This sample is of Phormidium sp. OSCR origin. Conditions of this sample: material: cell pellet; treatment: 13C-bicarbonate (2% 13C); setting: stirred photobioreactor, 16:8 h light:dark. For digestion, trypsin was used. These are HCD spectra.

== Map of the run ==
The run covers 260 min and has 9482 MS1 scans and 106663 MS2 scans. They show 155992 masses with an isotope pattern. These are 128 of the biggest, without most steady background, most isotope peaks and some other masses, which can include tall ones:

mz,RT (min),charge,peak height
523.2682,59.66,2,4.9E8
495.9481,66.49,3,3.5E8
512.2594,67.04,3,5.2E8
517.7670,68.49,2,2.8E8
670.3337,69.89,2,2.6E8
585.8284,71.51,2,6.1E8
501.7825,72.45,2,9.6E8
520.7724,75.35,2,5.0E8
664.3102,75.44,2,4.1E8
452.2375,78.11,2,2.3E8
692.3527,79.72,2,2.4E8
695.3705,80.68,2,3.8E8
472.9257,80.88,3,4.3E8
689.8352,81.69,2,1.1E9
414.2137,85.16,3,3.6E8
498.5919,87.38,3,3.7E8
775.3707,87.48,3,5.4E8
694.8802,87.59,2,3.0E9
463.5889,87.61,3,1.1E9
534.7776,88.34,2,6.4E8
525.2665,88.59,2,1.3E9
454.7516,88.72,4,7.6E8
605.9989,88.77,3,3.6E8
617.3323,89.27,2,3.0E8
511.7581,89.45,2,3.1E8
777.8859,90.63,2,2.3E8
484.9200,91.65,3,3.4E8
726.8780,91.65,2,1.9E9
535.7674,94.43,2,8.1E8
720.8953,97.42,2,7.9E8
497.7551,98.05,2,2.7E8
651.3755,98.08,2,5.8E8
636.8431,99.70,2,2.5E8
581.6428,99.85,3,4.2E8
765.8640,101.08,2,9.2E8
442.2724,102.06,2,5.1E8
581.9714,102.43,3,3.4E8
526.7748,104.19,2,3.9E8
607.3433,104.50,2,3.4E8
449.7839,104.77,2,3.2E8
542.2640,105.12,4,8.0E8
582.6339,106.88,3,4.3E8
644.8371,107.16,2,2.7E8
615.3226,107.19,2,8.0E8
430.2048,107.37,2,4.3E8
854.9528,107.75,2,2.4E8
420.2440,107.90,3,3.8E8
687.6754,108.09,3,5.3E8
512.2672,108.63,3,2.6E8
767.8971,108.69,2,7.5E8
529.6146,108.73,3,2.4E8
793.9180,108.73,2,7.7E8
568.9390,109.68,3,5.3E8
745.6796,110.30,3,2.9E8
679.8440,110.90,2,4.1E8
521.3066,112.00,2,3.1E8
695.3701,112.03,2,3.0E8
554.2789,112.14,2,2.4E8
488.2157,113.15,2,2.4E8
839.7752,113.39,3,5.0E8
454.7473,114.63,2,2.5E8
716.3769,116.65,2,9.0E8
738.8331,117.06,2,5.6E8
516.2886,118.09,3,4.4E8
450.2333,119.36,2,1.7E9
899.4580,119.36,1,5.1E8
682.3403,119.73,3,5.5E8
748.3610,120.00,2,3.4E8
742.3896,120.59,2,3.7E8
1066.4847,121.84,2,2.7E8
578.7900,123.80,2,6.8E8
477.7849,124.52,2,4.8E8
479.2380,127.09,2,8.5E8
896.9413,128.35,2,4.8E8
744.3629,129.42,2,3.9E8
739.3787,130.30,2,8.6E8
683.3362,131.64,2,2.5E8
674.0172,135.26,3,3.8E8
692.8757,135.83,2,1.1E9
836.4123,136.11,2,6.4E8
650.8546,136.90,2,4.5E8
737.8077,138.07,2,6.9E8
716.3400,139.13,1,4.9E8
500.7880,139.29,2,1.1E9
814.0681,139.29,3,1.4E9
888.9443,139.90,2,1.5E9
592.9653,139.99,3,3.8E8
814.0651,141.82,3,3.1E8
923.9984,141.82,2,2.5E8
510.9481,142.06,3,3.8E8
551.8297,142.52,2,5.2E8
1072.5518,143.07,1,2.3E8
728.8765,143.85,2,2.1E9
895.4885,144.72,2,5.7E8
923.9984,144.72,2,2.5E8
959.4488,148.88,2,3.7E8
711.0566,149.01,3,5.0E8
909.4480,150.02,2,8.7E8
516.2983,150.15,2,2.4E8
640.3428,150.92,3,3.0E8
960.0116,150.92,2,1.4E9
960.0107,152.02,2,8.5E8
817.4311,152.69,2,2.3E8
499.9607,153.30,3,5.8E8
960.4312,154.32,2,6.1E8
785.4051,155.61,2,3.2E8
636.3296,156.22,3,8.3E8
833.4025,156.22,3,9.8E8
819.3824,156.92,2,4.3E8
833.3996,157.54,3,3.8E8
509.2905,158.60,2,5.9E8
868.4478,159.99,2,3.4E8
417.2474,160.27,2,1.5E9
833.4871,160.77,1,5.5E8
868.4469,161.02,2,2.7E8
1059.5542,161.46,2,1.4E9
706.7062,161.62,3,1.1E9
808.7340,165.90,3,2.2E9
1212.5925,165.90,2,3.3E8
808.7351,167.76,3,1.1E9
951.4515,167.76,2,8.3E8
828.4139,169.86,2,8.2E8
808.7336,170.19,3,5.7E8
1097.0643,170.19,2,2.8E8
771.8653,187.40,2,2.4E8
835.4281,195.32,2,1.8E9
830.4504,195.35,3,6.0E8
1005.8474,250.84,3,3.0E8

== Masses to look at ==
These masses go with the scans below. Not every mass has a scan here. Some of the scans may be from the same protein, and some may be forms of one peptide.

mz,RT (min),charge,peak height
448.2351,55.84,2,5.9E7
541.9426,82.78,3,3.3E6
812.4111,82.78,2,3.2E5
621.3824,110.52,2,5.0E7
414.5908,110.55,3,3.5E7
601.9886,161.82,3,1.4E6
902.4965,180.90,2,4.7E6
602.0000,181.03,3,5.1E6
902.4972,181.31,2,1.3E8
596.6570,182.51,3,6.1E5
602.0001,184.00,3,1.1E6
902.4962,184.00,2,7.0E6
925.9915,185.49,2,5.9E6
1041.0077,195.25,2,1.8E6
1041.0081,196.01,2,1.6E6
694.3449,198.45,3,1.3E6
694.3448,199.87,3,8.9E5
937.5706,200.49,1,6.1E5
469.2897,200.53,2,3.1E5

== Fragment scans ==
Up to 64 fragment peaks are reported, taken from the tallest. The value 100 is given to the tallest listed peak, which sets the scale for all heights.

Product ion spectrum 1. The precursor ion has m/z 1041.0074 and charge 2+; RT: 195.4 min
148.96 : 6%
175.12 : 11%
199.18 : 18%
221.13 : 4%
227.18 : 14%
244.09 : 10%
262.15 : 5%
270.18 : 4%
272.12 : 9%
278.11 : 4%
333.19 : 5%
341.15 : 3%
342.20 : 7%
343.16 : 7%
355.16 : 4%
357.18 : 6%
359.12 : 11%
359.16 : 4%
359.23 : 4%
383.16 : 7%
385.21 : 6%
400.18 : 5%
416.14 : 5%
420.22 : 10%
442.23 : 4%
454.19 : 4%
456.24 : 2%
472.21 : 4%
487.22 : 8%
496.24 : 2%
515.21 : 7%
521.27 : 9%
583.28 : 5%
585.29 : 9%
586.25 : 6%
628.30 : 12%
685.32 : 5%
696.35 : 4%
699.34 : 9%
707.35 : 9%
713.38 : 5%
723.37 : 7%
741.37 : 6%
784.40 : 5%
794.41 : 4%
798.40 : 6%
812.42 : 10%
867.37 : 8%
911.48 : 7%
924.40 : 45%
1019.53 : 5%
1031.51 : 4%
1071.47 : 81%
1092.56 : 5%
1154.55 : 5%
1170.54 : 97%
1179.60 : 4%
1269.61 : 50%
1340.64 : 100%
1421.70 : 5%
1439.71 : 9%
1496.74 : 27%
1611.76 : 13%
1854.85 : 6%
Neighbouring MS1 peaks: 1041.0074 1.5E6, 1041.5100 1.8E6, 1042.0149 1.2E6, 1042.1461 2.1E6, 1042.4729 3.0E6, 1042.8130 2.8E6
What each peak is: 175.12 y1, 262.15 y2, 333.19 y3, 420.22 y4, 521.27 y5, 707.35 y6, 924.40 y8, 1071.47 y9, 1170.54 y10, 1269.61 y11, 1340.64 y12, 1439.71 y13, 1496.74 y14, 1611.76 y15, 1854.85 y17, 227.18 b2, 342.20 b3, 585.29 b5, 741.37 b7, 812.42 b8, 911.48 b9, 1421.70 y13-H2O, 723.37 b7-H2O, 794.41 b8-H2O, 199.18 a2, 713.38 a7, 244.09 internal-DQ, 270.18 internal-VAV, 272.12 internal-DGV, 343.16 internal-DGVA, 357.18 internal-IDQ, 359.12 internal-DQD, 400.18 internal-QDGV, 416.14 internal-DQDG, 472.21 internal-IDQD
Proposed sequence: LIDQDGVAVVFGC[Carbamidomethyl]WTSASR (99%)

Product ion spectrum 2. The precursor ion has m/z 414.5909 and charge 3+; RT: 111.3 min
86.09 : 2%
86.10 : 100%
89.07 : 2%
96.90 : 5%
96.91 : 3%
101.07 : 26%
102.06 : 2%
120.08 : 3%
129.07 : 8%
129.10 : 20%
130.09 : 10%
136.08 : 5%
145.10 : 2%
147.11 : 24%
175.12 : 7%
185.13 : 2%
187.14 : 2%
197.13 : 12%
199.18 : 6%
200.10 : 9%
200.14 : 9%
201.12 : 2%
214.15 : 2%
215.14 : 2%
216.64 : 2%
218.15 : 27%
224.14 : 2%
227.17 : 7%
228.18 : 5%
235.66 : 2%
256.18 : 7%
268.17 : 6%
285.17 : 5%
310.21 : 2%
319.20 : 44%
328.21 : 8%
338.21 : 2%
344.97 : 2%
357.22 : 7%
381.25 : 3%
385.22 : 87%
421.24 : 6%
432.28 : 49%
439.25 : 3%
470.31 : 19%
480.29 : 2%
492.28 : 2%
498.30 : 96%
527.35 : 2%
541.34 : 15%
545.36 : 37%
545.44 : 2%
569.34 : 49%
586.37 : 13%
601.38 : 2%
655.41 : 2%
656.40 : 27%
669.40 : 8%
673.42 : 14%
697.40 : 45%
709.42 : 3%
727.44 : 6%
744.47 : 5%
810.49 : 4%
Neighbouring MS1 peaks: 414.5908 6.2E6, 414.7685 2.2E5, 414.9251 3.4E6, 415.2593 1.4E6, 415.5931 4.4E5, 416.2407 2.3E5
What each peak is: 147.11 y1, 218.15 y2, 319.20 y3, 432.28 y4, 216.64 y4^2+, 545.36 y5, 673.42 y6, 744.47 y7, 256.18 b2, 385.22 b3, 498.30 b4, 569.34 b5, 285.17 b5^2+, 697.40 b6, 810.49 b7, 129.10 y1-H2O, 130.09 y1-NH3, 200.14 y2-H2O, 201.12 y2-NH3, 527.35 y5-H2O, 655.41 y6-H2O, 656.40 y6-NH3, 328.21 y6-H2O^2+, 727.44 y7-NH3, 120.08 b2-NH3^2+, 480.29 b4-H2O, 228.18 a2, 357.22 a3, 470.31 a4, 541.34 a5, 669.40 a6, 185.13 internal-IA, 187.14 internal-LT-CO, 197.13 internal-LT-H2O, 199.18 internal-IL-CO, 200.10 internal-AQ, 215.14 internal-LT, 227.17 internal-IL, 86.10 Imm-L/I, 101.07 Imm-Q, 102.06 Imm-E
Proposed sequence: RVEIAQILTAK (99%)

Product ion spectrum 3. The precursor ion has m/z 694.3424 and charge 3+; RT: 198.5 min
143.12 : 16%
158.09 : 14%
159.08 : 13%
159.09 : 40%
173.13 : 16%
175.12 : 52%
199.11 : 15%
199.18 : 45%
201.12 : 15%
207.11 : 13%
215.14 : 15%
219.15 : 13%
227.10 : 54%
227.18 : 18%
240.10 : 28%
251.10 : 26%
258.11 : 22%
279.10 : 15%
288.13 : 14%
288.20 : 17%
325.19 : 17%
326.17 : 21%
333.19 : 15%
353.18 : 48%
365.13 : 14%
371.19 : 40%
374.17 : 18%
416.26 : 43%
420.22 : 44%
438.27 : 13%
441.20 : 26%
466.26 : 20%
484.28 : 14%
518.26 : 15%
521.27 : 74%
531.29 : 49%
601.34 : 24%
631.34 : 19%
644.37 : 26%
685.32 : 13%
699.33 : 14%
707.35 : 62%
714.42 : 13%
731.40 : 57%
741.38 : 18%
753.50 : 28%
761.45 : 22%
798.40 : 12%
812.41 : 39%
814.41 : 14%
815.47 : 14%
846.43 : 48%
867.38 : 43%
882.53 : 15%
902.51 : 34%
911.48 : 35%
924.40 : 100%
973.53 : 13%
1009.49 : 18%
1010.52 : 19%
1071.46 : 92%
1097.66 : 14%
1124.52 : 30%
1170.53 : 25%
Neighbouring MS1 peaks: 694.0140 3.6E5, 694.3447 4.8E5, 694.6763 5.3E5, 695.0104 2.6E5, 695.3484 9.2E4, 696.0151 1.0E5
The same neutral mass as scan 1, at another charge, but 3 min later. Recurring here: that scan's y1, y3, y4, y5, y6, y8, y9 and y10.
What each peak is: 175.12 y1, 333.19 y3, 420.22 y4, 521.27 y5, 707.35 y6, 867.38 y7, 924.40 y8, 1071.46 y9, 1170.53 y10, 227.18 b2, 741.38 b7, 812.41 b8, 911.48 b9, 158.09 y1-NH3, 199.18 a2, 365.13 internal-FGC[Carbamidomethyl], 159.09 Imm-W
Proposed sequence: LIDQDGVAVVFGC[Carbamidomethyl]WTSASR (99%)

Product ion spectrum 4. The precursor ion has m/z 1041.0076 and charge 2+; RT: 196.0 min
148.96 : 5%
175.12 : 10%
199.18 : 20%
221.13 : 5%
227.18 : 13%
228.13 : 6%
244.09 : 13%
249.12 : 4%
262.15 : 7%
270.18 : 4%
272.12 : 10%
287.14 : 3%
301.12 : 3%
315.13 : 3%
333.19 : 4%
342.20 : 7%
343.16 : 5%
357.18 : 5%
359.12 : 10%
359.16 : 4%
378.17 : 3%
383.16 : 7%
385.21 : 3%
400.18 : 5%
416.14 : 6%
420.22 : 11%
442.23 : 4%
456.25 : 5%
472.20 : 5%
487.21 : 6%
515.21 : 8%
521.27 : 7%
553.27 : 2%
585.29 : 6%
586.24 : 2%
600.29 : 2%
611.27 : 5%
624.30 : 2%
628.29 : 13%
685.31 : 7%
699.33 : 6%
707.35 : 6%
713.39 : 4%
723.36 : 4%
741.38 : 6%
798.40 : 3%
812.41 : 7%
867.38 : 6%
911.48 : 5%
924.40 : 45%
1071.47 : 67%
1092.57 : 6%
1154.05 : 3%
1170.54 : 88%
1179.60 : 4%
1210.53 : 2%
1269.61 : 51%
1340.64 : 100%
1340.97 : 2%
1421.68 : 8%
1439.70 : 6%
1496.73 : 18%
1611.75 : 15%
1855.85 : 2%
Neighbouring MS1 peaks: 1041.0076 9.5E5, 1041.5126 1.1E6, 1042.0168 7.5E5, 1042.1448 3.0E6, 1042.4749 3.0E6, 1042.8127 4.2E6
The same precursor as scan 1. Shared peaks include scan 1's y8, y9, y10, y11, y12, y13, y14 and y15.
What each peak is: 175.12 y1, 262.15 y2, 333.19 y3, 420.22 y4, 521.27 y5, 707.35 y6, 867.38 y7, 924.40 y8, 1071.47 y9, 1170.54 y10, 1269.61 y11, 1340.64 y12, 1439.70 y13, 1496.73 y14, 1611.75 y15, 227.18 b2, 342.20 b3, 585.29 b5, 741.38 b7, 812.41 b8, 911.48 b9, 624.30 b6-H2O, 723.36 b7-H2O, 199.18 a2, 713.39 a7, 228.13 internal-GVA, 244.09 internal-DQ, 270.18 internal-VAV, 272.12 internal-DGV, 301.12 internal-QDG, 343.16 internal-DGVA, 357.18 internal-IDQ, 359.12 internal-DQD, 400.18 internal-QDGV, 416.14 internal-DQDG, 472.20 internal-IDQD
Proposed sequence: LIDQDGVAVVFGC[Carbamidomethyl]WTSASR (99%)

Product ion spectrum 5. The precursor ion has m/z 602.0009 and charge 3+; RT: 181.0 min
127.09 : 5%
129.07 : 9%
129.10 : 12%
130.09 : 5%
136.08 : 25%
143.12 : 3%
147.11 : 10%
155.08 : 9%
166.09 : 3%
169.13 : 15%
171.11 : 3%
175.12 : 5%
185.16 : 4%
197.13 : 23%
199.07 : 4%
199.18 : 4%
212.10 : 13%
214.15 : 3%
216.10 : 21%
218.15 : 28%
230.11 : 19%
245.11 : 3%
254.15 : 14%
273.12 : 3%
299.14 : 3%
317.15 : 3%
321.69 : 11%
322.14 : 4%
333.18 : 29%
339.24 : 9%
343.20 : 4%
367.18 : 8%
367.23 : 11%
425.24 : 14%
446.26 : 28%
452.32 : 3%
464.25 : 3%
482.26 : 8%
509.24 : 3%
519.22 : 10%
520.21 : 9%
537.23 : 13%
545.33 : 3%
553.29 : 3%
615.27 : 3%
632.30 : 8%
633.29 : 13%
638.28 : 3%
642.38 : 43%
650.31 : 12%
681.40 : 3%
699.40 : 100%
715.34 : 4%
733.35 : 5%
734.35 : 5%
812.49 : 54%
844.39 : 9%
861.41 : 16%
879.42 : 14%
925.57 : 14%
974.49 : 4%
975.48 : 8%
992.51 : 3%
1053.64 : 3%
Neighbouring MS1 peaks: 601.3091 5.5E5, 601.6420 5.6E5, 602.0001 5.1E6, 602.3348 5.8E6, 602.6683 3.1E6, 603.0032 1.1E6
What each peak is: 147.11 y1, 218.15 y2, 333.18 y3, 446.26 y4, 545.33 y5, 642.38 y6, 321.69 y6^2+, 699.40 y7, 812.49 y8, 925.57 y9, 216.10 b2, 317.15 b3, 537.23 b5, 650.31 b6, 879.42 b8, 992.51 b9, 129.10 y1-H2O, 130.09 y1-NH3, 681.40 y7-H2O, 199.07 b2-NH3, 299.14 b3-H2O, 519.22 b5-H2O, 520.21 b5-NH3, 632.30 b6-H2O, 633.29 b6-NH3, 733.35 b7-H2O, 861.41 b8-H2O, 974.49 b9-H2O, 975.48 b9-NH3, 127.09 internal-GP-CO, 143.12 internal-IG-CO, 155.08 internal-GP, 169.13 internal-PV-CO, 171.11 internal-IG, 197.13 internal-PV, 212.10 internal-TQ-H2O, 230.11 internal-TQ, 254.15 internal-GPV, 273.12 internal-NTG, 322.14 internal-TGY, 343.20 internal-ITQ, 367.23 internal-IGPV, 425.24 internal-PVID, 136.08 Imm-Y
Proposed sequence: TNTGYITQIIGPVIDAK (99%)

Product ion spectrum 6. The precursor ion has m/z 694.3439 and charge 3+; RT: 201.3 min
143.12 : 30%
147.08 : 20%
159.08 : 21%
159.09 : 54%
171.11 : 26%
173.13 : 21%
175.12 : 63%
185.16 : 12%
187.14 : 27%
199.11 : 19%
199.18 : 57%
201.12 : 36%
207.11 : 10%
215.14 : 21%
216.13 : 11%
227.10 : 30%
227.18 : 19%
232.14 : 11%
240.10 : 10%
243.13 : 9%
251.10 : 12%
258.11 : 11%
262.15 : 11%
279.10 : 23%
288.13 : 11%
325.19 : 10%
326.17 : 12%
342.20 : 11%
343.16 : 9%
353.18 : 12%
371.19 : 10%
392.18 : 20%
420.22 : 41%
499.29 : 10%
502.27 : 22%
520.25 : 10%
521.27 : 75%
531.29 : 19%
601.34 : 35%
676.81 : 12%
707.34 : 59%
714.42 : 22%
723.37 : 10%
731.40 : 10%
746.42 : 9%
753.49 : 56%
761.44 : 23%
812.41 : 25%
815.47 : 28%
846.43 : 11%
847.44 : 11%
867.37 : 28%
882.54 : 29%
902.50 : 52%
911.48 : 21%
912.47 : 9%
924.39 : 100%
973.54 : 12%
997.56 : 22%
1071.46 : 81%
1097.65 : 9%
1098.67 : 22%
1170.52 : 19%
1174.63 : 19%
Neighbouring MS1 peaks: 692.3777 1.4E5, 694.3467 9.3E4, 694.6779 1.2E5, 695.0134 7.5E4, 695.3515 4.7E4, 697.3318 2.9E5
The same precursor as scan 3, but 3 min later. The peaks in common include scan 3's y1, y4, y5, y6, y7, y8, y9 and y10.
What each peak is: 175.12 y1, 262.15 y2, 420.22 y4, 521.27 y5, 707.34 y6, 867.37 y7, 924.39 y8, 1071.46 y9, 1170.52 y10, 227.18 b2, 342.20 b3, 812.41 b8, 911.48 b9, 723.37 b7-H2O, 199.18 a2, 143.12 internal-VA-CO, 159.08 internal-SA, 171.11 internal-VA, 288.13 internal-WT, 343.16 internal-DGVA, 159.09 Imm-W
Proposed sequence: LIDQDGVAVVFGC[Carbamidomethyl]WTSASR (99%)

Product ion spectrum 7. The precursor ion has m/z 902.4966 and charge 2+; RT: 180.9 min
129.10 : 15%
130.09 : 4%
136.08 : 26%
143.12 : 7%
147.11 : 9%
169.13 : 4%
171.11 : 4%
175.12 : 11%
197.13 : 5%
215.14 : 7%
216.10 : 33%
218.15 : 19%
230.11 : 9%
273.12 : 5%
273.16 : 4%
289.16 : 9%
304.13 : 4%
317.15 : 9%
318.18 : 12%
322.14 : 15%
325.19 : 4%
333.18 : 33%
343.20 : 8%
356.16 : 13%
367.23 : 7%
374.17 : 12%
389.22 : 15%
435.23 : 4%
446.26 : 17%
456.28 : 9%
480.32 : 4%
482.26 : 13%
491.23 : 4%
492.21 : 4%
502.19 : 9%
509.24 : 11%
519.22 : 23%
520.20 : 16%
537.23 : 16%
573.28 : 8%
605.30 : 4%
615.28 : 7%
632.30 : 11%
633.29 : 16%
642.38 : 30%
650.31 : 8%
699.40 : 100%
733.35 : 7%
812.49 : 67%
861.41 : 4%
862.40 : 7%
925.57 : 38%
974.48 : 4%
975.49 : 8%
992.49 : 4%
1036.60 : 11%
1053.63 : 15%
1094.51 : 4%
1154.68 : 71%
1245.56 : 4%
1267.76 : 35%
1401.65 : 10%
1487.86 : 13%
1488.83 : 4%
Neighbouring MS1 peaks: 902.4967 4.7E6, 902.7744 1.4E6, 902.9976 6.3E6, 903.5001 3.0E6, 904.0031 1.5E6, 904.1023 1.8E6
Same neutral mass as scan 5, at another charge and at about the same time. The peaks in common include scan 5's y1, y2, y3, y4, y6, y7, y8 and y9.
What each peak is: 147.11 y1, 218.15 y2, 333.18 y3, 446.26 y4, 642.38 y6, 699.40 y7, 812.49 y8, 925.57 y9, 1053.63 y10, 1154.68 y11, 1267.76 y12, 1487.86 y14, 216.10 b2, 317.15 b3, 374.17 b4, 537.23 b5, 650.31 b6, 129.10 y1-H2O, 130.09 y1-NH3, 1036.60 y10-NH3, 356.16 b4-H2O, 519.22 b5-H2O, 520.20 b5-NH3, 632.30 b6-H2O, 633.29 b6-NH3, 733.35 b7-H2O, 861.41 b8-H2O, 862.40 b8-NH3, 975.49 b9-NH3, 509.24 a5, 143.12 internal-IG-CO, 169.13 internal-PV-CO, 171.11 internal-IG, 197.13 internal-PV, 215.14 internal-IT, 230.11 internal-TQ, 273.12 internal-NTG, 304.13 internal-TGY-H2O, 322.14 internal-TGY, 325.19 internal-ITQ-H2O, 343.20 internal-ITQ, 367.23 internal-IGPV, 435.23 internal-TGYI, 456.28 internal-ITQI, 136.08 Imm-Y
Proposed sequence: TNTGYITQIIGPVIDAK (99%)

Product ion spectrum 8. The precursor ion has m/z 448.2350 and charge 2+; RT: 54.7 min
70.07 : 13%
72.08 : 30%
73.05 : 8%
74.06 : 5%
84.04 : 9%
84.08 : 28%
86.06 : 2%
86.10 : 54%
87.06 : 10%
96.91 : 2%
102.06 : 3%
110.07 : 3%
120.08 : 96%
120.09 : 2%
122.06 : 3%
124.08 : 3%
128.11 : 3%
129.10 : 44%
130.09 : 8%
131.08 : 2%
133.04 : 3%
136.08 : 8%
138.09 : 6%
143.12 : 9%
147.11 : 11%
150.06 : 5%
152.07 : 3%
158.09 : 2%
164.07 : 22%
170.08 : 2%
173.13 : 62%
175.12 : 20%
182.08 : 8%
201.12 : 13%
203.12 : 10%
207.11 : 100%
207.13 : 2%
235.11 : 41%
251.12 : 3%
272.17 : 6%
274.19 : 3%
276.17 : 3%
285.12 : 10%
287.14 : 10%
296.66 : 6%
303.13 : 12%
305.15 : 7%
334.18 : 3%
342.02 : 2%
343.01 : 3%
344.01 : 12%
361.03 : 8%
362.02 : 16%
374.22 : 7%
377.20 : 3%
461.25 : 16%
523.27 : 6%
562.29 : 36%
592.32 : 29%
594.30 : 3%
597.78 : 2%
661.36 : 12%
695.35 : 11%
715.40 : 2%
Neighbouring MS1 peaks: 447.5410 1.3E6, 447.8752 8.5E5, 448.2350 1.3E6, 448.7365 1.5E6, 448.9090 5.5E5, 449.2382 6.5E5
What each peak is: 175.12 y1, 374.22 y4, 461.25 y5, 562.29 y6, 661.36 y7, 235.11 b2, 334.18 b3, 158.09 y1-NH3, 207.11 a2, 173.13 internal-VT-CO, 201.12 internal-VT, 287.14 internal-SGAA, 72.08 Imm-V, 74.06 Imm-T, 120.08 Imm-F
Proposed sequence: SFVTSGAAR (99%)

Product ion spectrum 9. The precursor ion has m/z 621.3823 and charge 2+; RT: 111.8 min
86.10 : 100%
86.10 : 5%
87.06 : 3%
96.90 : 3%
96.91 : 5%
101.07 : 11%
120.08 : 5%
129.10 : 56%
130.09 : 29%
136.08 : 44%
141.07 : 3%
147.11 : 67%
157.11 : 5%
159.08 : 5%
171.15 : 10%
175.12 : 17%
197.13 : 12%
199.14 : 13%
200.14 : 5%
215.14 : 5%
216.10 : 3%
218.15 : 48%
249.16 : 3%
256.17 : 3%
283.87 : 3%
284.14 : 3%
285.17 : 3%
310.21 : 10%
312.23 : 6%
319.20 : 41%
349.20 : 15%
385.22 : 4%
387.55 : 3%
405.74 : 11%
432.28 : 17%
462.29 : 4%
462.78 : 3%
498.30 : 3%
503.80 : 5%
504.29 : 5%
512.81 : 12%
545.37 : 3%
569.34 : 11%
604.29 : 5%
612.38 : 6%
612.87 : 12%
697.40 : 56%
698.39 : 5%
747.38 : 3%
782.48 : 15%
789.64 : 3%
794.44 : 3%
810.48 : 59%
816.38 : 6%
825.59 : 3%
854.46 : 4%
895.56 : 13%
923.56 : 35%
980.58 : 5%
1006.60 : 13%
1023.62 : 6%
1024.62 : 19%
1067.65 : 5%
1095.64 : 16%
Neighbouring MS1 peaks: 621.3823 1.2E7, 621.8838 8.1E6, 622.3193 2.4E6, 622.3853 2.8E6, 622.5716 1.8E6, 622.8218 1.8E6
The same neutral mass as scan 2, at another charge. The peaks in common include that scan's b5^2+, b6, b7, y1, y2, y3, y4 and y5.
What each peak is: 147.11 y1, 218.15 y2, 319.20 y3, 432.28 y4, 545.37 y5, 256.17 b2, 385.22 b3, 498.30 b4, 569.34 b5, 285.17 b5^2+, 697.40 b6, 349.20 b6^2+, 810.48 b7, 405.74 b7^2+, 923.56 b8, 462.29 b8^2+, 1024.62 b9, 512.81 b9^2+, 1095.64 b10, 129.10 y1-H2O, 130.09 y1-NH3, 200.14 y2-H2O, 1067.65 y10-H2O, 1006.60 b9-H2O, 503.80 b9-H2O^2+, 612.38 prec-H2O^2+, 612.87 prec-NH3^2+, 197.13 internal-LT-H2O, 215.14 internal-LT, 86.10 Imm-L/I, 101.07 Imm-Q
Proposed sequence: RVEIAQILTAK (99%)

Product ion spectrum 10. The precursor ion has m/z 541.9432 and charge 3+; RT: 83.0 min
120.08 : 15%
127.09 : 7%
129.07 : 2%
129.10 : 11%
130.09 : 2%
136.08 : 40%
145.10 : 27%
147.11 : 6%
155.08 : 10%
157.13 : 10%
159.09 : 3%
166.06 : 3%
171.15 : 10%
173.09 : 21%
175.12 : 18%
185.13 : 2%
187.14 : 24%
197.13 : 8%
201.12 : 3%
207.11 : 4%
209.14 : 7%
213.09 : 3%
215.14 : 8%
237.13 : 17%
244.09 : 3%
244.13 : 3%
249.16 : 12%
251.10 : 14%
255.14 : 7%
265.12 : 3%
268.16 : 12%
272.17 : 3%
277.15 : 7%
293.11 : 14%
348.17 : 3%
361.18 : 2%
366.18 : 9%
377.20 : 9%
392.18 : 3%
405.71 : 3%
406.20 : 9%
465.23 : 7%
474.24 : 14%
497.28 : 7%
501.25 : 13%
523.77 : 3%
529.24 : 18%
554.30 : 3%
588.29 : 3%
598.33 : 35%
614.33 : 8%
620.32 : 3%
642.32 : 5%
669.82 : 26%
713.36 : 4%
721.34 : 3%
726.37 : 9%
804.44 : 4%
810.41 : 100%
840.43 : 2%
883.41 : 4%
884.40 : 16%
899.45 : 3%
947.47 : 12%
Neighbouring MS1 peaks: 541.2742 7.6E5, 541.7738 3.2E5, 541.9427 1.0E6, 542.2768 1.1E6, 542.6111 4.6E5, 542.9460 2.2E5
What each peak is: 175.12 y1, 272.17 y2, 497.28 y4, 598.33 y5, 713.36 y6, 810.41 y7, 405.71 y7^2+, 947.47 y8, 474.24 y8^2+, 523.77 y9^2+, 588.29 y10^2+, 669.82 y11^2+, 726.37 y12^2+, 173.09 b2, 255.14 y2-NH3, 465.23 y8-H2O^2+, 155.08 b2-H2O, 268.16 b3-H2O, 145.10 a2, 187.14 internal-TI-CO, 197.13 internal-TI-H2O, 209.14 internal-VH-CO, 213.09 internal-PD, 215.14 internal-TI, 237.13 internal-VH, 249.16 internal-IY-CO, 265.12 internal-YE-CO, 277.15 internal-IY, 293.11 internal-YE, 348.17 internal-EVH-H2O, 366.18 internal-EVH, 392.18 internal-YEV, 406.20 internal-IYE, 529.24 internal-YEVH, 136.08 Imm-Y
Proposed sequence: ATIYEVHPDTPQPR (99%)

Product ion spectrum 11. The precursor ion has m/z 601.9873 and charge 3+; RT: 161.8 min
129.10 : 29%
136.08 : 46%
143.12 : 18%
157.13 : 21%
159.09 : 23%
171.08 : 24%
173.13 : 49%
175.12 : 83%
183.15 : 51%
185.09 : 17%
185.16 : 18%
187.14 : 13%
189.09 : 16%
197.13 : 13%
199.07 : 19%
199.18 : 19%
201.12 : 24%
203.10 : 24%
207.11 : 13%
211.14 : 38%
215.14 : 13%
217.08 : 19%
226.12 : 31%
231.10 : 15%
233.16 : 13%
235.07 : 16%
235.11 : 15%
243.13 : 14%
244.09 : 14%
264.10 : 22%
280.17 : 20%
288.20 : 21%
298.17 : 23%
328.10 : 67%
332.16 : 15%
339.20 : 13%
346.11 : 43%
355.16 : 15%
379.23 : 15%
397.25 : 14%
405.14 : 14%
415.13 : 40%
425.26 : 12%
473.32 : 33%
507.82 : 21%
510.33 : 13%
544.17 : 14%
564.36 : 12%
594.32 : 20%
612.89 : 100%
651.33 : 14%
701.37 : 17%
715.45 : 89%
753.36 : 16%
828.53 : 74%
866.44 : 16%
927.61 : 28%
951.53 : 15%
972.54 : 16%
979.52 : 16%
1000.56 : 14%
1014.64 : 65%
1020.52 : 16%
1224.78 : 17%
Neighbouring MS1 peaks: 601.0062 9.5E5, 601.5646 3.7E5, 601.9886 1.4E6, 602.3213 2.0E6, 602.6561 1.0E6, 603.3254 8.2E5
What each peak is: 175.12 y1, 473.32 y4, 715.45 y6, 828.53 y7, 927.61 y8, 1014.64 y9, 507.82 y9^2+, 564.36 y10^2+, 1224.78 y11, 612.89 y11^2+, 217.08 b2, 199.07 b2-H2O, 346.11 b3-H2O, 189.09 a2, 280.17 internal-PLS-H2O, 298.17 internal-PLS, 397.25 internal-PLSV, 510.33 internal-PLSVI
Proposed sequence: ESM[Oxidation]SEPLSVIIEAVKR (99%)

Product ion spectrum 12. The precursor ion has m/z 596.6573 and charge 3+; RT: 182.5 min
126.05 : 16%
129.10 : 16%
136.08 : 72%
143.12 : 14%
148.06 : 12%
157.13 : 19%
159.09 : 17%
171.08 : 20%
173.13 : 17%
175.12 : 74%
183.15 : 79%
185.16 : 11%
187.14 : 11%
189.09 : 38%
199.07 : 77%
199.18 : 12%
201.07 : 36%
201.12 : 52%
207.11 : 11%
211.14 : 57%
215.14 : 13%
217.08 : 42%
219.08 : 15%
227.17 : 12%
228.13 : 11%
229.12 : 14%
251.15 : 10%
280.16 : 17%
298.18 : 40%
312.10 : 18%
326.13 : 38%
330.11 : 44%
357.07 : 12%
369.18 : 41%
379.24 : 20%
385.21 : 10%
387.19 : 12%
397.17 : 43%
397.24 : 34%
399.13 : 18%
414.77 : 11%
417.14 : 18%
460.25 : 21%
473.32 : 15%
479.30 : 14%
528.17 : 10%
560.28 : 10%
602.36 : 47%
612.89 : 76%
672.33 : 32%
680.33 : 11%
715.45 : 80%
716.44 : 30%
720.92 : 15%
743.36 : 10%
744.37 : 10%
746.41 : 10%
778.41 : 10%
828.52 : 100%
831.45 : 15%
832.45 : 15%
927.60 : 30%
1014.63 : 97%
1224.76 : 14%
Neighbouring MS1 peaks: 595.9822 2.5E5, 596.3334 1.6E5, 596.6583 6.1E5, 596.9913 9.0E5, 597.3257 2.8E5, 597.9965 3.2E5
Against scan 11, the neutral mass is about 15.99 Da lighter. The peaks in common include that scan's y1, y4, y6, y7, y8, y9, y11 and y11^2+.
What each peak is: 175.12 y1, 473.32 y4, 602.36 y5, 715.45 y6, 828.52 y7, 414.77 y7^2+, 927.60 y8, 1014.63 y9, 1224.76 y11, 612.89 y11^2+, 720.92 y13^2+, 217.08 b2, 199.07 b2-H2O, 330.11 b3-H2O, 417.14 b4-H2O, 189.09 a2, 173.13 internal-LS-CO, 183.15 internal-PL-CO, 199.18 internal-II-CO, 201.07 internal-SM-H2O, 201.12 internal-LS, 211.14 internal-PL, 219.08 internal-SM, 227.17 internal-II, 280.16 internal-PLS-H2O, 298.18 internal-PLS, 397.24 internal-PLSV
Proposed sequence: ESMSEPLSVIIEAVKR (99%)

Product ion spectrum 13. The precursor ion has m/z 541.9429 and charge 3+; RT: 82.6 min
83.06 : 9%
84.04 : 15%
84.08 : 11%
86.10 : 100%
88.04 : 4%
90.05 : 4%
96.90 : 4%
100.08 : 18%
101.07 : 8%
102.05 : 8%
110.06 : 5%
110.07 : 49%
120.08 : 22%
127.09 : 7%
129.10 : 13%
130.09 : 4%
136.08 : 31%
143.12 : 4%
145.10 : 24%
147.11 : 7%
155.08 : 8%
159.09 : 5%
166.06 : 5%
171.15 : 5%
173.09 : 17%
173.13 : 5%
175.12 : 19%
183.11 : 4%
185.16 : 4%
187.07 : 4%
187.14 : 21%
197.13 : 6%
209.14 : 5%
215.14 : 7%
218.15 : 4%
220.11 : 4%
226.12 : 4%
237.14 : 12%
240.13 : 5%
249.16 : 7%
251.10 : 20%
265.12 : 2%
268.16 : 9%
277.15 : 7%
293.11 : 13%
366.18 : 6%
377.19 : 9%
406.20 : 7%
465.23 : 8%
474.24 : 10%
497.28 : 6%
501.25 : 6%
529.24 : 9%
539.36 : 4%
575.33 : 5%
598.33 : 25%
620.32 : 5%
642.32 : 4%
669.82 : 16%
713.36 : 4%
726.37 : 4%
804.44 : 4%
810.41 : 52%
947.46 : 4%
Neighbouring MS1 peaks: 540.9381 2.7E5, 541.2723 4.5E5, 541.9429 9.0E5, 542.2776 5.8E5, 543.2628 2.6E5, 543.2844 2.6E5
The same precursor as scan 10 and at about the same time. Recurring here: scan 10's y4, y5, y6, y7, y8, y8^2+, y11^2+ and y12^2+.
What each peak is: 175.12 y1, 497.28 y4, 598.33 y5, 713.36 y6, 810.41 y7, 947.46 y8, 474.24 y8^2+, 669.82 y11^2+, 726.37 y12^2+, 173.09 b2, 465.23 y8-H2O^2+, 155.08 b2-H2O, 268.16 b3-H2O, 145.10 a2, 187.14 internal-TI-CO, 197.13 internal-TI-H2O, 209.14 internal-VH-CO, 215.14 internal-TI, 226.12 internal-PQ, 237.14 internal-VH, 249.16 internal-IY-CO, 265.12 internal-YE-CO, 277.15 internal-IY, 293.11 internal-YE, 366.18 internal-EVH, 406.20 internal-IYE, 529.24 internal-YEVH, 84.04 Imm-E-H2O, 86.10 Imm-L/I, 88.04 Imm-D, 101.07 Imm-Q, 102.05 Imm-E, 110.07 Imm-H, 136.08 Imm-Y
Proposed sequence: ATIYEVHPDTPQPR (99%)

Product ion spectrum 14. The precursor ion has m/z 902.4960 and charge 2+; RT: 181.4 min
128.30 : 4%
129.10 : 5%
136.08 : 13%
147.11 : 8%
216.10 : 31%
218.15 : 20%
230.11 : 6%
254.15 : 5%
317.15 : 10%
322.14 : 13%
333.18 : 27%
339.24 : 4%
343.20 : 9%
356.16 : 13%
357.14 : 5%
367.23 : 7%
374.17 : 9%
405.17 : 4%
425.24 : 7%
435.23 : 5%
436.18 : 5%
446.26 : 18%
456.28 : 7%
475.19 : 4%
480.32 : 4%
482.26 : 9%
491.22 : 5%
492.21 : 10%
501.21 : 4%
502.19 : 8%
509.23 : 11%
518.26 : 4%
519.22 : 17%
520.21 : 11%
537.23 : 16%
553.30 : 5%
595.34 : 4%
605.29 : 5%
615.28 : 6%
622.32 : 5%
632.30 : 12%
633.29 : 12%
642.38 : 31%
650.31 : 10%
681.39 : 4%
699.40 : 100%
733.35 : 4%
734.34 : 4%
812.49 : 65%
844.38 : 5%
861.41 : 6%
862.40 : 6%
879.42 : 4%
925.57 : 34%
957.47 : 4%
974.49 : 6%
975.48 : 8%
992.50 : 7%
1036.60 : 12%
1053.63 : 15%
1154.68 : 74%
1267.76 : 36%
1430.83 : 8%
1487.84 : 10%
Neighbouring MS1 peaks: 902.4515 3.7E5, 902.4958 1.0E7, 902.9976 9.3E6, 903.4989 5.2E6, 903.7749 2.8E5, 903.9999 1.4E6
The same precursor as scan 7. Recurring here: that scan's y6, y7, y8, y9, y10, y11, y12 and y14.
What each peak is: 147.11 y1, 218.15 y2, 333.18 y3, 446.26 y4, 642.38 y6, 699.40 y7, 812.49 y8, 925.57 y9, 1053.63 y10, 1154.68 y11, 1267.76 y12, 1430.83 y13, 1487.84 y14, 216.10 b2, 317.15 b3, 374.17 b4, 537.23 b5, 650.31 b6, 879.42 b8, 992.50 b9, 129.10 y1-H2O, 681.39 y7-H2O, 1036.60 y10-NH3, 356.16 b4-H2O, 357.14 b4-NH3, 519.22 b5-H2O, 520.21 b5-NH3, 632.30 b6-H2O, 633.29 b6-NH3, 733.35 b7-H2O, 734.34 b7-NH3, 861.41 b8-H2O, 862.40 b8-NH3, 974.49 b9-H2O, 975.48 b9-NH3, 509.23 a5, 622.32 a6, 230.11 internal-TQ, 254.15 internal-GPV, 322.14 internal-TGY, 343.20 internal-ITQ, 367.23 internal-IGPV, 425.24 internal-PVID, 436.18 internal-NTGY, 456.28 internal-ITQI, 136.08 Imm-Y
Proposed sequence: TNTGYITQIIGPVIDAK (99%)

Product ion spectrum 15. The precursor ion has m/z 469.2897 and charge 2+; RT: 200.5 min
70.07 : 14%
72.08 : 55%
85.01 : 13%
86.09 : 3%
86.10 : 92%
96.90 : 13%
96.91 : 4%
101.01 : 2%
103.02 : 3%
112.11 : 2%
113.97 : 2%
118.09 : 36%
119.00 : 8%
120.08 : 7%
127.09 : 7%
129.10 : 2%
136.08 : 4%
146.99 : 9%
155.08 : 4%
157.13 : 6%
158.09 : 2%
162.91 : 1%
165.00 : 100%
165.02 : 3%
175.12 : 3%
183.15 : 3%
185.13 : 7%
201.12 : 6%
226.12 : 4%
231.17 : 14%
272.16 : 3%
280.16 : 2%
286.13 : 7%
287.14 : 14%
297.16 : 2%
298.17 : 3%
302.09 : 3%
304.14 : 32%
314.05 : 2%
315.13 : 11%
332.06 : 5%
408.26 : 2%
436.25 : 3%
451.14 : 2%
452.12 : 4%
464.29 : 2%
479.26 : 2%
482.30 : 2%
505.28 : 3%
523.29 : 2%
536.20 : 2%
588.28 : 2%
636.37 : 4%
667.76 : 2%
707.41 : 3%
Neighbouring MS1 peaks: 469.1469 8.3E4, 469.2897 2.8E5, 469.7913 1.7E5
What each peak is: 118.09 y1, 231.17 y2, 155.08 b2, 226.12 b3, 436.25 b5, 523.29 b6, 636.37 b7, 707.41 b8, 505.28 b6-H2O, 127.09 a2, 408.26 a5, 157.13 internal-LA-CO, 185.13 internal-LA, 201.12 internal-LS, 272.16 internal-SLA, 280.16 internal-PLS-H2O, 298.17 internal-PLS, 482.30 internal-PLSLA, 70.07 Imm-P, 72.08 Imm-V, 86.10 Imm-L/I
Proposed sequence: GPAPLSLALV (99%)

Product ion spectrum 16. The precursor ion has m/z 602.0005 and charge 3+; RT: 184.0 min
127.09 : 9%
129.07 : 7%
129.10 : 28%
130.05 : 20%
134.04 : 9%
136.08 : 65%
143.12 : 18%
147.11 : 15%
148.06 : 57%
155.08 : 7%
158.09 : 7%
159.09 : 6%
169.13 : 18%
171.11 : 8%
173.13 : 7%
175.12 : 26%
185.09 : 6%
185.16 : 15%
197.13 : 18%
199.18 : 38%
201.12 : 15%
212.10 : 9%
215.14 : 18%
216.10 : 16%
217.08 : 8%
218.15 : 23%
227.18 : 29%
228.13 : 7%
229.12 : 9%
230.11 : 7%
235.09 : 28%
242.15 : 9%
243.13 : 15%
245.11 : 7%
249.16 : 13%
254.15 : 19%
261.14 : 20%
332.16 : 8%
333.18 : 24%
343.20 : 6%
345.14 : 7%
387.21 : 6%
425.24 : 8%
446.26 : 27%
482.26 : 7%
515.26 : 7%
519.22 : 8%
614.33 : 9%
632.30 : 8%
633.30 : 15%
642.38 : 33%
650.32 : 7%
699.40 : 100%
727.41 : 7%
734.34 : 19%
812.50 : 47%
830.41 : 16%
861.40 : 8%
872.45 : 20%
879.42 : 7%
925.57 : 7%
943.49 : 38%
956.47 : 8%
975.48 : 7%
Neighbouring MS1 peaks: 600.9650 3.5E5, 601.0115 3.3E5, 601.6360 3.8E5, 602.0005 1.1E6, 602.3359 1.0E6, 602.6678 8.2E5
The same neutral mass as scan 7, at another charge, but 3 min later. Recurring here: scan 7's b2, y1, y2, y3, y4, y6, y7 and y9.
What each peak is: 147.11 y1, 218.15 y2, 333.18 y3, 446.26 y4, 642.38 y6, 699.40 y7, 925.57 y9, 216.10 b2, 879.42 b8, 129.10 y1-H2O, 201.12 y2-NH3, 519.22 b5-H2O, 632.30 b6-H2O, 861.40 b8-H2O, 975.48 b9-NH3, 127.09 internal-GP-CO, 143.12 internal-IG-CO, 155.08 internal-GP, 169.13 internal-PV-CO, 171.11 internal-IG, 197.13 internal-PV, 199.18 internal-II-CO, 212.10 internal-TQ-H2O, 215.14 internal-IT, 227.18 internal-II, 229.12 internal-ID, 230.11 internal-TQ, 242.15 internal-QI, 254.15 internal-GPV, 343.20 internal-ITQ, 425.24 internal-PVID, 136.08 Imm-Y
Proposed sequence: TNTGYITQIIGPVIDAK (99%)

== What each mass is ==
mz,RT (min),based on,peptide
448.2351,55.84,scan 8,SFVTSGAAR
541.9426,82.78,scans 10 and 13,ATIYEVHPDTPQPR
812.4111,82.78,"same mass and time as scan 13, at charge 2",ATIYEVHPDTPQPR
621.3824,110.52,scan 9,RVEIAQILTAK
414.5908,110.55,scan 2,RVEIAQILTAK
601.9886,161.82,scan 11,ESM[Oxidation]SEPLSVIIEAVKR
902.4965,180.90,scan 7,TNTGYITQIIGPVIDAK
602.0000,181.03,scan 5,TNTGYITQIIGPVIDAK
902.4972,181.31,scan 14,TNTGYITQIIGPVIDAK
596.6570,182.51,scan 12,ESMSEPLSVIIEAVKR
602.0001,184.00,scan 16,TNTGYITQIIGPVIDAK
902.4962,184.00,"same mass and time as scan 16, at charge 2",TNTGYITQIIGPVIDAK
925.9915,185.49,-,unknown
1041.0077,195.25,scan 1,LIDQDGVAVVFGC[Carbamidomethyl]WTSASR
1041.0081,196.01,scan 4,LIDQDGVAVVFGC[Carbamidomethyl]WTSASR
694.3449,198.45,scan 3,LIDQDGVAVVFGC[Carbamidomethyl]WTSASR
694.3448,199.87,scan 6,LIDQDGVAVVFGC[Carbamidomethyl]WTSASR
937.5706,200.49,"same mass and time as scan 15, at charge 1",GPAPLSLALV
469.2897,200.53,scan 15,GPAPLSLALV